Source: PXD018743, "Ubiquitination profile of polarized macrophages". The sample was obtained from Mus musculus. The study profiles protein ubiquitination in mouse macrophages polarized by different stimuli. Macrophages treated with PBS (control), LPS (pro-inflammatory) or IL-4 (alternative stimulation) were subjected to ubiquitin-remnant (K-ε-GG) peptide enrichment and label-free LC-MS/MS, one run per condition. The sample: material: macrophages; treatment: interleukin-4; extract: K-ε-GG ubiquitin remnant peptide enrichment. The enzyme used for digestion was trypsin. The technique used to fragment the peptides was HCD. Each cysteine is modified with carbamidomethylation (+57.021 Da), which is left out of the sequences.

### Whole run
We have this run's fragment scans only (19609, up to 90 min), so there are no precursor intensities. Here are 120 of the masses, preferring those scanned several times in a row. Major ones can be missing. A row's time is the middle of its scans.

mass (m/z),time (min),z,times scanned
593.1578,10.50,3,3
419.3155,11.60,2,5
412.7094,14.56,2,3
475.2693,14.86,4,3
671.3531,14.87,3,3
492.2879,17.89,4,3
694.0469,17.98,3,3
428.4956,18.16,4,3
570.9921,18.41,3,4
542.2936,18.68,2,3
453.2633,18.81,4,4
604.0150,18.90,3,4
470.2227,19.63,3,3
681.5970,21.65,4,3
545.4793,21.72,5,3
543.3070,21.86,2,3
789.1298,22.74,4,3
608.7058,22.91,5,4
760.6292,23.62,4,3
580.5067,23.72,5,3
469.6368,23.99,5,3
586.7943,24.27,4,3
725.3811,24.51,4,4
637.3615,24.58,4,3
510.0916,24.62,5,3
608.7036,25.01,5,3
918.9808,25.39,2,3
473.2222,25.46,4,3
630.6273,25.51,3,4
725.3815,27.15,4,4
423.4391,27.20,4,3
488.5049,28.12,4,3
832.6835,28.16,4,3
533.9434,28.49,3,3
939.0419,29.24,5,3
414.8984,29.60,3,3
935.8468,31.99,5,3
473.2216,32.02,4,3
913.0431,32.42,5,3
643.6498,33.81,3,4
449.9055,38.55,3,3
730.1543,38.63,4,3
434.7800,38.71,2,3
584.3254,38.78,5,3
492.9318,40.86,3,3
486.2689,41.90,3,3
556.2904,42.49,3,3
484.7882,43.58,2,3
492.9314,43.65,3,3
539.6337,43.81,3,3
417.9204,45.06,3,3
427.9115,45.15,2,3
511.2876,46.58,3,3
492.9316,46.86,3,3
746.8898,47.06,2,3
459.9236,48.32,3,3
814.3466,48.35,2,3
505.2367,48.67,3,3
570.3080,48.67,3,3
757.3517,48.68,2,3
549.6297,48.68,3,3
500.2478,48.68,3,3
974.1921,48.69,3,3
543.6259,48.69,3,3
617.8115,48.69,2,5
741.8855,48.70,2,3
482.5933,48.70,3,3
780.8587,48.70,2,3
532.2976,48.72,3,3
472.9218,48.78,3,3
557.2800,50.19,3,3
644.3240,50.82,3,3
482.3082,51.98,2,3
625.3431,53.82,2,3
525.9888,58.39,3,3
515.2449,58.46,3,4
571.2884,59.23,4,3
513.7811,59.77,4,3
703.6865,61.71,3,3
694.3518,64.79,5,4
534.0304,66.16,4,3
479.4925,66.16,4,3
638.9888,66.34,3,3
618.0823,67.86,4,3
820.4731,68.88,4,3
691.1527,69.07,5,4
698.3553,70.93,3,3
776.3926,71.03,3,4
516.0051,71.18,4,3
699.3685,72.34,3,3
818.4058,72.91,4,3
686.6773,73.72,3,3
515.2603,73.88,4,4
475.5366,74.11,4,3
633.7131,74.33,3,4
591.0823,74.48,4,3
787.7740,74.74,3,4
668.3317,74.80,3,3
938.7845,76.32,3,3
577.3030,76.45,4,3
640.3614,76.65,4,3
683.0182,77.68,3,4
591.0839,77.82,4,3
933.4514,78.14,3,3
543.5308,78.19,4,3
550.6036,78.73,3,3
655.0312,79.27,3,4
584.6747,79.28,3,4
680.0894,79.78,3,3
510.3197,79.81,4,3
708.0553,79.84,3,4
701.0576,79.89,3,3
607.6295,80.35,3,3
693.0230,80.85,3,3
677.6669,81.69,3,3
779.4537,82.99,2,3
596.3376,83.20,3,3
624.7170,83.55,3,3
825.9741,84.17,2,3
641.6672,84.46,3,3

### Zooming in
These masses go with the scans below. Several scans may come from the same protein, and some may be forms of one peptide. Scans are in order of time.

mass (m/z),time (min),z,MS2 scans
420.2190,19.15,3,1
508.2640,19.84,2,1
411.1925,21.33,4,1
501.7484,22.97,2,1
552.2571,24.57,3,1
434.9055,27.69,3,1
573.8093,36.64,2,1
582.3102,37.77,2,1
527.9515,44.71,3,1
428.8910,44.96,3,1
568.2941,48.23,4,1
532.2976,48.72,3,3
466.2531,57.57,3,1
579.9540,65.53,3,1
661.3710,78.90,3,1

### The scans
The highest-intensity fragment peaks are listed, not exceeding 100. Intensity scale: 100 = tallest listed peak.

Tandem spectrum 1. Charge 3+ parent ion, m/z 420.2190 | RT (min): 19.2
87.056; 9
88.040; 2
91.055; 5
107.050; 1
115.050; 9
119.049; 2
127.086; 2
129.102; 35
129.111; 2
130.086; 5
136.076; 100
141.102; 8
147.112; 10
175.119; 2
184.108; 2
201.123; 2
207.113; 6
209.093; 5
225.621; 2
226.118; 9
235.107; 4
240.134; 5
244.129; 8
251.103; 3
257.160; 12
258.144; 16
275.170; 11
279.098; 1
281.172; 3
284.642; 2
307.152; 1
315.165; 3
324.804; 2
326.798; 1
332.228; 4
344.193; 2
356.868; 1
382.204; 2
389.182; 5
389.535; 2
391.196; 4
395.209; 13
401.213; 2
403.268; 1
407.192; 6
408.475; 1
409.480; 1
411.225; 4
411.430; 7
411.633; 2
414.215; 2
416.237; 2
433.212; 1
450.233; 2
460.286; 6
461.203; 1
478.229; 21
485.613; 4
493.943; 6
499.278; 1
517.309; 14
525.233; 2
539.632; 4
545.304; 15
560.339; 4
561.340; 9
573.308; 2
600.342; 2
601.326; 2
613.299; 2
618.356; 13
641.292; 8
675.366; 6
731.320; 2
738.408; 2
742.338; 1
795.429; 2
Fragment assignments: 88.040 (a1), 129.102 (y1-H2O), 130.086 (y1-NH3), 136.076 (immonium Y), 147.112 (y1), 207.113 (YA-CO internal), 226.118 (b2-H2O), 235.107 (YA internal), 244.129 (b2), 257.160 (y2-H2O), 258.144 (y2-NH3), 275.170 (y2), 344.193 (TK(gg) internal), 382.204 (y5-H2O++), 389.182 (b3-H2O), 407.192 (b3), 414.215 (precursor-H2O+++), 450.233 (a4), 461.203 (b4-NH3), 478.229 (b4), 517.309 (y3), 600.342 (y4-H2O), 601.326 (y4-NH3), 613.299 (a5), 618.356 (y4), 641.292 (b5), 742.338 (b6)
Top candidate: DKYAYTK(gg)QK, probability 99%
Source protein: Phosphatidylinositol 3,4,5-trisphosphate 5-phosphatase 1 (Inpp5d, Q9ES52)

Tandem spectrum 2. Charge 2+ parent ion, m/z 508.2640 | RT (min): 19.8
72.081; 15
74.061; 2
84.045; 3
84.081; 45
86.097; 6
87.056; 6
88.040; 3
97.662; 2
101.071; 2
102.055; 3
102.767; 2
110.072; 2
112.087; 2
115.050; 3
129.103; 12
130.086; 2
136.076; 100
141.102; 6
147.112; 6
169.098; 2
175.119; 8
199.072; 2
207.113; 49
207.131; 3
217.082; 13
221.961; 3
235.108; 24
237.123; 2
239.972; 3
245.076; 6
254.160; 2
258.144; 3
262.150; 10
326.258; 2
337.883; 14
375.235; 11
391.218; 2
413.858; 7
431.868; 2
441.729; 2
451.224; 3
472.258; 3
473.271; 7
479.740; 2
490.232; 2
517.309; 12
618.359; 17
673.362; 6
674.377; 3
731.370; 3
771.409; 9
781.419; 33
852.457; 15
Compared with scan 1, the neutral mass is about 243.12 Da lighter. Recurring here: scan 1's y1, y3 and y4. Shifted by that mass: that scan's b4 to 235.108 (b2 here).
Fragment assignments: 74.061 (immonium T), 84.045 (immonium Q-NH3), 84.081 (immonium K-NH3), 101.071 (immonium Q), 129.103 (y1-H2O), 130.086 (y1-NH3), 136.076 (immonium Y), 147.112 (y1), 207.113 (a2), 235.108 (b2), 258.144 (y2-NH3), 391.218 (y5++), 517.309 (y3), 618.359 (y4), 781.419 (y5), 852.457 (y6)
Top candidate: YAYTK(gg)QK, probability 99%
Source protein: Phosphatidylinositol 3,4,5-trisphosphate 5-phosphatase 1 (Inpp5d, Q9ES52)

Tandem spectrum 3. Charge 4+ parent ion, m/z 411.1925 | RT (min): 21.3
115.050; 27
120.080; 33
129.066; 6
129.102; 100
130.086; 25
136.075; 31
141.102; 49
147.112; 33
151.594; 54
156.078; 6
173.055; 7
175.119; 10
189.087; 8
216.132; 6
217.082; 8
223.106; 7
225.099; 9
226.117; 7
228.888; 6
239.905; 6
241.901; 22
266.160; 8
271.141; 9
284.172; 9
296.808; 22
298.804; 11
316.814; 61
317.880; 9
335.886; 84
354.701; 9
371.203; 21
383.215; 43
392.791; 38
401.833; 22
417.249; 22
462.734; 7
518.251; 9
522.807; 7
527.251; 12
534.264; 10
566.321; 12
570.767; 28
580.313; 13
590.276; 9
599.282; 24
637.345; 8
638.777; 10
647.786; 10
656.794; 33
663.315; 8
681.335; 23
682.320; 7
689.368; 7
Fragment assignments: 120.080 (immonium F), 129.102 (y1-H2O), 130.086 (y1-NH3), 136.075 (immonium Y), 147.112 (y1), 223.106 (b3++), 266.160 (y2-H2O), 284.172 (y2), 371.203 (y3), 462.734 (y7++), 518.251 (y8-H2O++), 527.251 (y8++), 534.264 (y4), 570.767 (y9++), 590.276 (y10-H2O++), 599.282 (y10++), 647.786 (y11-H2O++), 656.794 (y11++), 681.335 (y5)
Top candidate: SK(gg)DGSEDKFYSHK, probability 99%
Source protein: Phosphatidylinositol 3,4,5-trisphosphate 5-phosphatase 1 (Inpp5d, Q9ES52)

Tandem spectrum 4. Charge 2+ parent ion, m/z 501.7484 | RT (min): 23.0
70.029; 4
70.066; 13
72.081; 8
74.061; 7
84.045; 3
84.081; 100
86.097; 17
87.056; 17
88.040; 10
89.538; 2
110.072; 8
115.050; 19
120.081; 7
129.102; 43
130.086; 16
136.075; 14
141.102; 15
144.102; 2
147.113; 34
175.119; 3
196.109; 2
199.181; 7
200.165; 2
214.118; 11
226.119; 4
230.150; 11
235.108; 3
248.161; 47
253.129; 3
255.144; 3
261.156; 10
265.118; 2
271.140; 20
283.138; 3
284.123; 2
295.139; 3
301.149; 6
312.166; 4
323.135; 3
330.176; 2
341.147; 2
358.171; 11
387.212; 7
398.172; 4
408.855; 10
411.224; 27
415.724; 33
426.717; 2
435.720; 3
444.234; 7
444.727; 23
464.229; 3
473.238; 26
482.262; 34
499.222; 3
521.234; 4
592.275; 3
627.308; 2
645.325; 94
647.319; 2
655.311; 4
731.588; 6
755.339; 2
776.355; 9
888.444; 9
Fragment assignments: 74.061 (immonium T), 84.081 (immonium K-NH3), 88.040 (a1), 129.102 (y1-H2O), 130.086 (y1-NH3), 136.075 (immonium Y), 147.113 (y1), 230.150 (y2-H2O), 248.161 (y2), 330.176 (a2), 341.147 (b2-NH3), 358.171 (b2), 398.172 (YAY internal), 411.224 (y3), 435.720 (y6-NH3++), 444.234 (y6++), 482.262 (y4), 499.222 (YAYT internal), 521.234 (b3), 592.275 (b4), 627.308 (y5-H2O), 645.325 (y5), 755.339 (b5)
Top candidate: DK(gg)YAYTK, probability 99%
Source protein: Phosphatidylinositol 3,4,5-trisphosphate 5-phosphatase 1 (Inpp5d, Q9ES52)

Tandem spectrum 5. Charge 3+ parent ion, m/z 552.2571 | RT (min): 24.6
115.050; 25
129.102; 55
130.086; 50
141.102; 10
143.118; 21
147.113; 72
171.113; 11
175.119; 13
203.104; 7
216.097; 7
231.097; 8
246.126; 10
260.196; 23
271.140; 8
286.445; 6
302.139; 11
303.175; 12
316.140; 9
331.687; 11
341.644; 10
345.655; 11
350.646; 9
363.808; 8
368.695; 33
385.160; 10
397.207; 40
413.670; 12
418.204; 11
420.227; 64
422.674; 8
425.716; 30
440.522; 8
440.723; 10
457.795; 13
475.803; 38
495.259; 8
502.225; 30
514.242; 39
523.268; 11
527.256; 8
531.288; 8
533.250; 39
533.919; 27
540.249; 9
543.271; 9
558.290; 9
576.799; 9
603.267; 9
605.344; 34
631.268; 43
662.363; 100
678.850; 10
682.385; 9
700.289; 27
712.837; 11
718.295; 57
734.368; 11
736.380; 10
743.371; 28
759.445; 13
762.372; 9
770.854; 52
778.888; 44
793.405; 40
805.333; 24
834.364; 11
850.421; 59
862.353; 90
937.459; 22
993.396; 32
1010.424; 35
Fragment assignments: 129.102 (y1-H2O), 130.086 (y1-NH3), 147.113 (y1), 203.104 (a2), 231.097 (b2), 260.196 (y2), 316.140 (b5++), 331.687 (y4++), 350.646 (b6-H2O++), 397.207 (y5++), 420.227 (y3), 422.674 (b8-H2O++), 425.716 (y6++), 502.225 (b4), 631.268 (b5), 662.363 (y4), 700.289 (b6-H2O), 712.837 (y11++), 718.295 (b6), 793.405 (y5), 805.333 (b7), 834.364 (a8), 850.421 (y6), 862.353 (b8), 937.459 (y7), 993.396 (b9)
Top candidate: TERDESSGMK(gg)CLK, probability 99%
Source protein: Phosphatidylinositol 3,4,5-trisphosphate 5-phosphatase 1 (Inpp5d, Q9ES52)

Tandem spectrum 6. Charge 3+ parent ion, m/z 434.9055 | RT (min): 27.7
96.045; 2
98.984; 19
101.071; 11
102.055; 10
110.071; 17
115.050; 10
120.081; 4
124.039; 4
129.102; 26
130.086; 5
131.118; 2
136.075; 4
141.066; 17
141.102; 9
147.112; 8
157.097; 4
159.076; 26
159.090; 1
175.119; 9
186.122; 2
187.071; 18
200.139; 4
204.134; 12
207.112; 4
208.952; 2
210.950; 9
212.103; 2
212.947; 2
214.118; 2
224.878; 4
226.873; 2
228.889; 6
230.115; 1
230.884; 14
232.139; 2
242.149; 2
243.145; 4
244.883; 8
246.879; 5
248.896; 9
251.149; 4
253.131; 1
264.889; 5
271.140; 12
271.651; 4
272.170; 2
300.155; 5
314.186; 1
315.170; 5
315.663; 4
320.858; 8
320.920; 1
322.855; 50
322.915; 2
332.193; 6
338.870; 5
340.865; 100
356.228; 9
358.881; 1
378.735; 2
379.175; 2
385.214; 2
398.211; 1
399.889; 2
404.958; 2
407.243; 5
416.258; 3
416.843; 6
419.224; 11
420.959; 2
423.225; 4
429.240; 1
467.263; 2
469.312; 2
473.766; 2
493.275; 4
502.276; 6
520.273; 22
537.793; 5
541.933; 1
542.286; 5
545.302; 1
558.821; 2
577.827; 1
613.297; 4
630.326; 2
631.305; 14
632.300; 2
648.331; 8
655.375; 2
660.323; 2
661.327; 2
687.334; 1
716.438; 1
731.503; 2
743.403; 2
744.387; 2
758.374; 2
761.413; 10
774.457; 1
Fragment assignments: 101.071 (immonium Q), 102.055 (immonium E), 129.102 (y1-H2O), 130.086 (y1-NH3), 147.112 (y1), 159.076 (a2), 186.122 (y2-H2O), 187.071 (b2), 204.134 (y2), 271.651 (b4++), 300.155 (b3), 315.663 (y6-H2O++), 332.193 (y3), 419.224 (y4), 469.312 (IK(gg)L internal), 493.275 (y8-H2O++), 502.276 (y8++), 520.273 (y5), 558.821 (y9++), 630.326 (y6-H2O), 631.305 (y6-NH3), 648.331 (y6), 655.375 (b5), 743.403 (y7-H2O), 744.387 (y7-NH3), 761.413 (y7)
Top candidate: GEIK(gg)LQTSQGK, probability 99%
Source protein: Phosphatidylinositol 3,4,5-trisphosphate 5-phosphatase 1 (Inpp5d, Q9ES52)

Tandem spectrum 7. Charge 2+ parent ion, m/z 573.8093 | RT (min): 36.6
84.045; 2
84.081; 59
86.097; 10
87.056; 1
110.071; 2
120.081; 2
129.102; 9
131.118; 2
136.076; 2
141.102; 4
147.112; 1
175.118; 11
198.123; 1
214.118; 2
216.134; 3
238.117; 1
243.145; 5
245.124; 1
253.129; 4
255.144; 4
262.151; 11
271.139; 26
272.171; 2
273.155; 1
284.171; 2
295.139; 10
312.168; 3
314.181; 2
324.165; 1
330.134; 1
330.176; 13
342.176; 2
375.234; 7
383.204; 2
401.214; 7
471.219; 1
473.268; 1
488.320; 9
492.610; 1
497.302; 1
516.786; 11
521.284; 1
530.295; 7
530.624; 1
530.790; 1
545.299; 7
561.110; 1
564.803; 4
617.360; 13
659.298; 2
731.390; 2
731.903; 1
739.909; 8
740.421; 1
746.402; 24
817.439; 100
Fragment assignments: 84.045 (immonium E-H2O), 86.097 (immonium L/I), 175.118 (y1), 245.124 (y2-NH3), 262.151 (y2), 312.168 (b2-H2O), 314.181 (K(gg)A internal), 330.176 (b2), 375.234 (y3), 383.204 (b3-H2O), 401.214 (b3), 488.320 (y4), 521.284 (y8-H2O++), 530.295 (y8++), 564.803 (precursor-H2O++), 617.360 (y5), 659.298 (b5), 746.402 (y6), 817.439 (y7)
Top candidate: SK(gg)AEELLSR, probability 99%
Source protein: Phosphatidylinositol 3,4,5-trisphosphate 5-phosphatase 1 (Inpp5d, Q9ES52)

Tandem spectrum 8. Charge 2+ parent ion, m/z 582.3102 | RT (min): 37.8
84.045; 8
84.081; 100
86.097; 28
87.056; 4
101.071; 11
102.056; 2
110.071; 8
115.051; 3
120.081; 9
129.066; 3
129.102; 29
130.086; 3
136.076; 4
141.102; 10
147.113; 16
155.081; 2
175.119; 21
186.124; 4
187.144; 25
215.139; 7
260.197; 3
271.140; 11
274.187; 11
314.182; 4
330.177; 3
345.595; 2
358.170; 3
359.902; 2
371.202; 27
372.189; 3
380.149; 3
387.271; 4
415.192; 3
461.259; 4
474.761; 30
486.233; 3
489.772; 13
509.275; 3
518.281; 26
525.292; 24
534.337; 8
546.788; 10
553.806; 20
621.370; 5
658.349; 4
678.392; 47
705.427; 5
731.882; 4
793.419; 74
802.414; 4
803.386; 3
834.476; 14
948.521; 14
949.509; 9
Fragment assignments: 86.097 (immonium L/I), 101.071 (a2), 120.081 (immonium F), 129.066 (b2), 175.119 (y1), 274.187 (y2), 330.177 (K(gg)D-CO internal), 358.170 (K(gg)D internal), 371.202 (b3), 387.271 (y3), 415.192 (GK(gg)D internal), 486.233 (b4), 509.275 (y8-H2O++), 518.281 (y8++), 534.337 (y4), 546.788 (y9++), 621.370 (y5), 678.392 (y6), 793.419 (y7)
Top candidate: AGK(gg)DGSFLVR, probability 99%
Source protein: Phosphatidylinositol 3,4,5-trisphosphate 5-phosphatase 1 (Inpp5d, Q9ES52)

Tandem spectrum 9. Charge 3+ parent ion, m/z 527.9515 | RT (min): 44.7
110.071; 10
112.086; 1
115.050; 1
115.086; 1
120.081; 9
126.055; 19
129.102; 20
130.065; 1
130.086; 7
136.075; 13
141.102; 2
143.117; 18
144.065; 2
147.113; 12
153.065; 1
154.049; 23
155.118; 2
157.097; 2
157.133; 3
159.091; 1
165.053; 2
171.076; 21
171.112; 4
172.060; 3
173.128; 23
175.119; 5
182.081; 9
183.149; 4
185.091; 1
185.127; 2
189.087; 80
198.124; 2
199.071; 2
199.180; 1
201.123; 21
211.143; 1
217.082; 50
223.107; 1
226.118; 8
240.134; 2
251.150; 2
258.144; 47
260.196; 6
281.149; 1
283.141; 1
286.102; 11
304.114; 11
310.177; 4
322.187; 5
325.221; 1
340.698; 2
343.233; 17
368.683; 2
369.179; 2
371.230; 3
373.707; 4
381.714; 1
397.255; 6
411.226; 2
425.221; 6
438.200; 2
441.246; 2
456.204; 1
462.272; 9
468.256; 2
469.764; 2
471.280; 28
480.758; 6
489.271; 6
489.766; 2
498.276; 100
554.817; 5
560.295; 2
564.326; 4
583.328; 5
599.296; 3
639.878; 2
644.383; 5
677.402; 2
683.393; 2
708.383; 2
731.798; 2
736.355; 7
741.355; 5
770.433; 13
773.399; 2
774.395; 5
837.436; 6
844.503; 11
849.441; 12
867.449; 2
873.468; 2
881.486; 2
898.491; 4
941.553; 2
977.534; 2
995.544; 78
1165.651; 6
Fragment assignments: 110.071 (immonium H), 129.102 (y1-H2O), 130.086 (y1-NH3), 143.117 (LG-CO internal), 147.113 (y1), 171.112 (LG internal), 173.128 (SL-CO internal), 183.149 (IP-CO internal), 189.087 (a2), 198.124 (PQ-CO internal), 199.071 (b2-H2O), 201.123 (SL internal), 211.143 (IP internal), 217.082 (b2), 226.118 (PQ internal), 240.134 (SLG-H2O internal), 251.150 (HL internal), 258.144 (SLG internal), 260.196 (y2), 286.102 (b3-H2O), 304.114 (b3), 371.230 (SLGI internal), 397.255 (y3), 456.204 (b5-H2O), 468.256 (PQK(gg) internal), 489.766 (y7-NH3++), 498.276 (y7++), 554.817 (y8++), 583.328 (y9++), 599.296 (PQK(gg)M internal), 683.393 (y11++), 736.355 (PQK(gg)MH internal), 770.433 (y5), 849.441 (PQK(gg)MHL internal), 898.491 (y6), 995.544 (y7), 1165.651 (y9)
Top candidate: SESLGIPQK(gg)MHLK, probability 99%
Source protein: Phosphatidylinositol 3,4,5-trisphosphate 5-phosphatase 1 (Inpp5d, Q9ES52)

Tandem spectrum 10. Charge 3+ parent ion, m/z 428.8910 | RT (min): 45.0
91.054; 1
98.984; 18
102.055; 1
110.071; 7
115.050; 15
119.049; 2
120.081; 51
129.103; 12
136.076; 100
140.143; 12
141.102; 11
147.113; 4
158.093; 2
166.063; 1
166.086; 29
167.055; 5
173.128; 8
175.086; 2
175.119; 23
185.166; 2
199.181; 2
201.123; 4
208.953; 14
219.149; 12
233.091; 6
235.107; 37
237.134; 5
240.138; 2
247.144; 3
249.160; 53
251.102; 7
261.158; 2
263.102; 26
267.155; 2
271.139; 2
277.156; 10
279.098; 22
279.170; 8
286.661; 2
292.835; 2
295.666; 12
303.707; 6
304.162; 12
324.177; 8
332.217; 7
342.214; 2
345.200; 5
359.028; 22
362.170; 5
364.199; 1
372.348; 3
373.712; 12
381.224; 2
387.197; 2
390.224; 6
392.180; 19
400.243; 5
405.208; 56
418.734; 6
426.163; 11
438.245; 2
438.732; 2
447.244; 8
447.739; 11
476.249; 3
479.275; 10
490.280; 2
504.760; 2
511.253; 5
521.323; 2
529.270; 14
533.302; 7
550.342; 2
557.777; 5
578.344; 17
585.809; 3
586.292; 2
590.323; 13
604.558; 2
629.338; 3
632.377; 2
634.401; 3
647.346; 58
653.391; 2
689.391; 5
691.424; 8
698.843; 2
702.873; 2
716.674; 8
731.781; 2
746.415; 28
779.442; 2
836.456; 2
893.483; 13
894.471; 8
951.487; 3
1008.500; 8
Fragment assignments: 102.055 (immonium E), 120.081 (immonium F), 136.076 (immonium Y), 158.093 (y1-NH3), 175.119 (y1), 219.149 (FV-CO internal), 235.107 (DF-CO internal), 247.144 (FV internal), 249.160 (a2), 251.102 (YD-CO internal), 263.102 (DF internal), 277.156 (b2), 279.098 (YD internal), 304.162 (y2), 324.177 (y4++), 342.214 (VK(gg) internal), 362.170 (DFV internal), 373.712 (y5++), 387.197 (y3-H2O), 392.180 (b3), 405.208 (y3), 426.163 (YDF internal), 438.245 (y6-H2O++), 438.732 (y6-NH3++), 447.244 (y6++), 504.760 (y7++), 586.292 (y8++), 629.338 (y4-H2O), 647.346 (y4), 746.415 (y5), 893.483 (y6), 1008.500 (y7)
Top candidate: LYDFVK(gg)TER, probability 99%
Source protein: Phosphatidylinositol 3,4,5-trisphosphate 5-phosphatase 1 (Inpp5d, Q9ES52)

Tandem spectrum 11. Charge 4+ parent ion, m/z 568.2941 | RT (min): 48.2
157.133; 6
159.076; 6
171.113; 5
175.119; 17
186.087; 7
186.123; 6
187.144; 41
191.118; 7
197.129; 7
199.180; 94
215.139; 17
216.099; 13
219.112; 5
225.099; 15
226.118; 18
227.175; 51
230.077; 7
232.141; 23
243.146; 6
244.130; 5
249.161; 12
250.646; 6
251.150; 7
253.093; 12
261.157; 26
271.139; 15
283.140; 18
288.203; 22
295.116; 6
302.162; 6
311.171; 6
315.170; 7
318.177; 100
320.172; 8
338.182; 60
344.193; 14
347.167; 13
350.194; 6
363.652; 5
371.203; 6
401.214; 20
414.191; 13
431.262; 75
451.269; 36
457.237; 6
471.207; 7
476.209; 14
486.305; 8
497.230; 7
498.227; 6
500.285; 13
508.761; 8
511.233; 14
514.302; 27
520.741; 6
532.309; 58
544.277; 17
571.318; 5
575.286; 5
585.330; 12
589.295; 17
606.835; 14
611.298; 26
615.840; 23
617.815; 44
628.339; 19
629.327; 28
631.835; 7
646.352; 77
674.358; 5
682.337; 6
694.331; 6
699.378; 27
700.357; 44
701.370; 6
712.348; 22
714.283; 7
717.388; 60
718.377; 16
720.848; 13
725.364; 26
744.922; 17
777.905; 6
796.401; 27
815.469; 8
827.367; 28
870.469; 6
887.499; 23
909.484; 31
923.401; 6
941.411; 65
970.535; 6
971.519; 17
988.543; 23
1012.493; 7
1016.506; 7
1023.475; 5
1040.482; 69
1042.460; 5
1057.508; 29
Fragment assignments: 159.076 (TG internal), 171.113 (GI internal), 186.087 (AN internal), 187.144 (TL-CO internal), 197.129 (TL-H2O internal), 215.139 (TL internal), 216.099 (NT internal), 225.099 (SH internal), 230.077 (DN internal), 243.146 (y2-H2O), 244.130 (y2-NH3), 251.150 (HI internal), 261.157 (y2), 315.170 (y6-NH3++), 318.177 (y3), 320.172 (b3-H2O), 338.182 (b3), 344.193 (K(gg)T internal), 350.194 (y7-H2O++), 401.214 (K(gg)TG internal), 414.191 (b7++), 431.262 (y4), 451.269 (b4), 471.207 (b8++), 500.285 (VK(gg)TG internal), 514.302 (y5-H2O), 520.741 (b9++), 532.309 (y5), 606.835 (y11-H2O++), 611.298 (b5), 615.840 (y11++), 628.339 (y6-H2O), 629.327 (y6-NH3), 646.352 (y6), 694.331 (b6-H2O), 699.378 (y7-H2O), 700.357 (y7-NH3), 712.348 (b6), 717.388 (y7), 720.848 (b12++), 827.367 (b7), 870.469 (y9-NH3), 887.499 (y9), 923.401 (b8-H2O), 941.411 (b8), 970.535 (y10-H2O), 971.519 (y10-NH3), 988.543 (y10), 1012.493 (a9), 1040.482 (b9)
Top candidate: ISHICTDNVK(gg)TGIANTLGNK, probability 99%
Source protein: Phosphatidylinositol 3,4,5-trisphosphate 5-phosphatase 1 (Inpp5d, Q9ES52)

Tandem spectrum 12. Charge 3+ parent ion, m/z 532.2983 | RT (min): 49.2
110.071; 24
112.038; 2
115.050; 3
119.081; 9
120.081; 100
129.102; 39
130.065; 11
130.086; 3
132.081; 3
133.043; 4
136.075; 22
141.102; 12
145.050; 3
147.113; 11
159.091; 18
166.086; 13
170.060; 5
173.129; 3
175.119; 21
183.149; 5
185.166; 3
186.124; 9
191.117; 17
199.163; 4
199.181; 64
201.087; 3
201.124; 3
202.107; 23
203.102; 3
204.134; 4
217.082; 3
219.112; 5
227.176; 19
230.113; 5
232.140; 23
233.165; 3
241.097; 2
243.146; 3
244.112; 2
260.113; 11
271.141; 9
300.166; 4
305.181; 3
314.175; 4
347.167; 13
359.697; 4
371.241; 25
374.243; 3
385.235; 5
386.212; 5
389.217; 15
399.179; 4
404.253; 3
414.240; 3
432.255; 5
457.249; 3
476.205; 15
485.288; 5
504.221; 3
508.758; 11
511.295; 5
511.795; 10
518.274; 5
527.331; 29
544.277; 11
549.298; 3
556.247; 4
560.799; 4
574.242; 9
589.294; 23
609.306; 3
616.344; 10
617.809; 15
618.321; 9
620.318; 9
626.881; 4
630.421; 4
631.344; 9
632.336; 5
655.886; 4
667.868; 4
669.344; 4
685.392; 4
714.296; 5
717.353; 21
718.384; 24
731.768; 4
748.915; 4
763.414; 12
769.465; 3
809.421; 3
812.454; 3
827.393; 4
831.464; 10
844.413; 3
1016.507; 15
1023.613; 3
Fragment assignments: 120.081 (immonium F), 129.102 (y1-H2O), 130.086 (y1-NH3), 147.113 (y1), 159.091 (immonium W), 186.124 (y2-H2O), 204.134 (y2), 300.166 (b5-NH3++), 359.697 (y6++), 389.217 (y4), 616.344 (b5), 617.809 (y10-NH3++), 631.344 (y5), 718.384 (y6), 763.414 (b6), 831.464 (y7)
Top candidate: KITSWFLSK(gg)GQGK selected as M+1, probability 99%
Source protein: Phosphatidylinositol 3,4,5-trisphosphate 5-phosphatase 1 (Inpp5d, Q9ES52)

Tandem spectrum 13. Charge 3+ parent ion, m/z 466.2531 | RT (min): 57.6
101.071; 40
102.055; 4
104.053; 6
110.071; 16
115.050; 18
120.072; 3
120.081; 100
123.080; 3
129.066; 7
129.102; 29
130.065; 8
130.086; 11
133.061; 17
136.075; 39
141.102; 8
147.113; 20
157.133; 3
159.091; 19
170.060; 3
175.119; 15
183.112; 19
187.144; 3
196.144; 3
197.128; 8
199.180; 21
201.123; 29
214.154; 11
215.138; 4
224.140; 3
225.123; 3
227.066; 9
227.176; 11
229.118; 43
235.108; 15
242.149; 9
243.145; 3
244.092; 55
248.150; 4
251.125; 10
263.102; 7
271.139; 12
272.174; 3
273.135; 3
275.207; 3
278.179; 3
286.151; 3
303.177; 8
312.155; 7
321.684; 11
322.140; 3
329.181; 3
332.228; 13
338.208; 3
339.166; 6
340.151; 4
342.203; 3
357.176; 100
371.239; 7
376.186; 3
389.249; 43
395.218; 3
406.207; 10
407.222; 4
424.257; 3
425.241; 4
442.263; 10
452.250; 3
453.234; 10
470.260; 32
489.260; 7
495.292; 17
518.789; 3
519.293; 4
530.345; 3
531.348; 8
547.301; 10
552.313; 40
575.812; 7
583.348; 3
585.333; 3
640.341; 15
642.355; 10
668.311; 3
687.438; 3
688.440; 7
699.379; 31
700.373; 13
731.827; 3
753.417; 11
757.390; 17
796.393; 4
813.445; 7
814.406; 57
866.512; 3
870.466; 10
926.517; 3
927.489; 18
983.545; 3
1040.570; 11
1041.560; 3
Fragment assignments: 101.071 (immonium Q), 120.081 (immonium F), 129.102 (y1-H2O), 130.086 (y1-NH3), 136.075 (immonium Y), 147.113 (y1), 199.180 (LI-CO internal), 201.123 (a2), 214.154 (QL-CO internal), 227.176 (LI internal), 229.118 (b2), 235.108 (DF-CO internal), 242.149 (QL internal), 244.092 (DQ internal), 263.102 (DF internal), 329.181 (a3), 339.166 (b3-H2O), 340.151 (b3-NH3), 342.203 (LID internal), 357.176 (b3), 371.239 (y2-H2O), 376.186 (IDF internal), 389.249 (y2), 406.207 (YK(gg) internal), 442.263 (a4), 452.250 (b4-H2O), 453.234 (b4-NH3), 470.260 (b4), 552.313 (y3), 575.812 (y8-H2O++), 583.348 (b5), 699.379 (y4), 796.393 (y5-H2O), 814.406 (y5), 927.489 (y6), 1040.570 (y7)
Top candidate: LDQLIDFYK(gg)K, probability 99%
Source protein: Phosphatidylinositol 3,4,5-trisphosphate 5-phosphatase 1 (Inpp5d, Q9ES52)

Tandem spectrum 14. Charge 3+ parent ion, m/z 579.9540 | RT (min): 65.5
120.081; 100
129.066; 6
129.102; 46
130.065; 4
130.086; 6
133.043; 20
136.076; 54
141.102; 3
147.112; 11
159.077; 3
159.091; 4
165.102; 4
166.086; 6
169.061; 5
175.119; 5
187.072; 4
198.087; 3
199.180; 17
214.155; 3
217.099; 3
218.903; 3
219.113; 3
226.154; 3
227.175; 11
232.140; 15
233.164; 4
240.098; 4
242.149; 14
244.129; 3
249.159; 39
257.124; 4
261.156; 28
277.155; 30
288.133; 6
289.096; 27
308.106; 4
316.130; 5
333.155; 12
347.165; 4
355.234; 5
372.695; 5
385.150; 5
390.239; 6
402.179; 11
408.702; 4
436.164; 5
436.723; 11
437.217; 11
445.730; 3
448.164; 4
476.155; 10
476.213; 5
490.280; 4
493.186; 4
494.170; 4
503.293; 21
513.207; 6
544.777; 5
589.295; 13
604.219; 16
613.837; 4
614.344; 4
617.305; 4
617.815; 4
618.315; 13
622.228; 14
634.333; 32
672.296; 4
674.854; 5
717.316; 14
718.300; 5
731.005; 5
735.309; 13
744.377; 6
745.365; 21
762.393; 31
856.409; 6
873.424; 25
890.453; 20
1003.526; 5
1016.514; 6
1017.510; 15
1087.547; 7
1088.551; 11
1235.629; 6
Fragment assignments: 120.081 (immonium F), 129.102 (y1-H2O), 130.086 (y1-NH3), 133.043 (immonium C(cam)), 147.112 (y1), 159.077 (a2), 169.061 (b2-H2O), 187.072 (b2), 199.180 (LL-CO internal), 214.155 (QL-CO internal), 227.175 (LL internal), 242.149 (QL internal), 244.129 (y2-NH3), 257.124 (QQ internal), 261.156 (y2), 289.096 (CQ internal), 308.106 (FC internal), 316.130 (b3-H2O), 355.234 (QLL internal), 402.179 (CQL internal), 436.164 (FCQ internal), 437.217 (y6-NH3++), 445.730 (y6++), 476.155 (b4-H2O), 493.186 (GFCQ internal), 494.170 (b4), 503.293 (y3), 604.219 (b5-H2O), 617.305 (y4-NH3), 622.228 (b5), 634.333 (y4), 735.309 (b6), 745.365 (y5-NH3), 762.393 (y5), 873.424 (y6-NH3), 890.453 (y6), 1003.526 (y7)
Top candidate: EGFCQLLQQMK(gg)NK, probability 99%
Source protein: Phosphatidylinositol 3,4,5-trisphosphate 5-phosphatase 1 (Inpp5d, Q9ES52)

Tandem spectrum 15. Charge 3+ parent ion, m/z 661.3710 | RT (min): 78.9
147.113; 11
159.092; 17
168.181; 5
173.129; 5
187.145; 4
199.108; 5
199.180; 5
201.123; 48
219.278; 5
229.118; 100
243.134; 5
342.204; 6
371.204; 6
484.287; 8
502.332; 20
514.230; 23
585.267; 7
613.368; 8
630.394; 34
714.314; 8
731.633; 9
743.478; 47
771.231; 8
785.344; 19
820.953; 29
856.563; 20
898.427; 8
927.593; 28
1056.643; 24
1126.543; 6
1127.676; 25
Fragment assignments: 147.113 (y1), 159.092 (immonium W), 199.108 (PT internal), 201.123 (a2), 229.118 (b2), 243.134 (EL internal), 342.204 (b3), 371.204 (QK(gg) internal), 484.287 (IQK(gg) internal), 502.332 (y3), 514.230 (PTWE internal), 585.267 (PTWEA internal), 613.368 (y4-NH3), 630.394 (y4), 714.314 (PTWEAE internal), 743.478 (y5), 820.953 (y13++), 856.563 (y6), 927.593 (y7), 1056.643 (y8), 1126.543 (b10), 1127.676 (y9)
Top candidate: VELPTWEAEAIIQK(gg)IK, probability 99%
Source protein: Phosphatidylinositol 3,4,5-trisphosphate 5-phosphatase 1 (Inpp5d, Q9ES52)

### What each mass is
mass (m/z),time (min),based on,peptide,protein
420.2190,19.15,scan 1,DKYAYTK(gg)QK,Inpp5d
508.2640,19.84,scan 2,YAYTK(gg)QK,Inpp5d
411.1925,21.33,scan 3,SK(gg)DGSEDKFYSHK,Inpp5d
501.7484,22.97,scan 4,DK(gg)YAYTK,Inpp5d
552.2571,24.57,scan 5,TERDESSGMK(gg)CLK,Inpp5d
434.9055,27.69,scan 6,GEIK(gg)LQTSQGK,Inpp5d
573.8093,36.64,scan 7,SK(gg)AEELLSR,Inpp5d
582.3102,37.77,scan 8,AGK(gg)DGSFLVR,Inpp5d
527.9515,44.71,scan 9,SESLGIPQK(gg)MHLK,Inpp5d
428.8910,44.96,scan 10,LYDFVK(gg)TER,Inpp5d
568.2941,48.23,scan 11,ISHICTDNVK(gg)TGIANTLGNK,Inpp5d
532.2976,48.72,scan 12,KITSWFLSK(gg)GQGK selected as M+1,Inpp5d
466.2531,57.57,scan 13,LDQLIDFYK(gg)K,Inpp5d
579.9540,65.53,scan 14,EGFCQLLQQMK(gg)NK,Inpp5d
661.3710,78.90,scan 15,VELPTWEAEAIIQK(gg)IK,Inpp5d

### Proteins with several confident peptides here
- Scans 1, 2, 3, 4, 5, 6, 7, 8, 9, 10, 11, 12, 13, 14 and 15: 15 peptides of Phosphatidylinositol 3,4,5-trisphosphate 5-phosphatase 1 (Inpp5d, Q9ES52). These scans cover residues 16-34, 82-91, 308-320, 333-345, 385-397, 424-436, 505-524, 595-610, 655-663, 852-862 and 867-885 of its 1191 residues.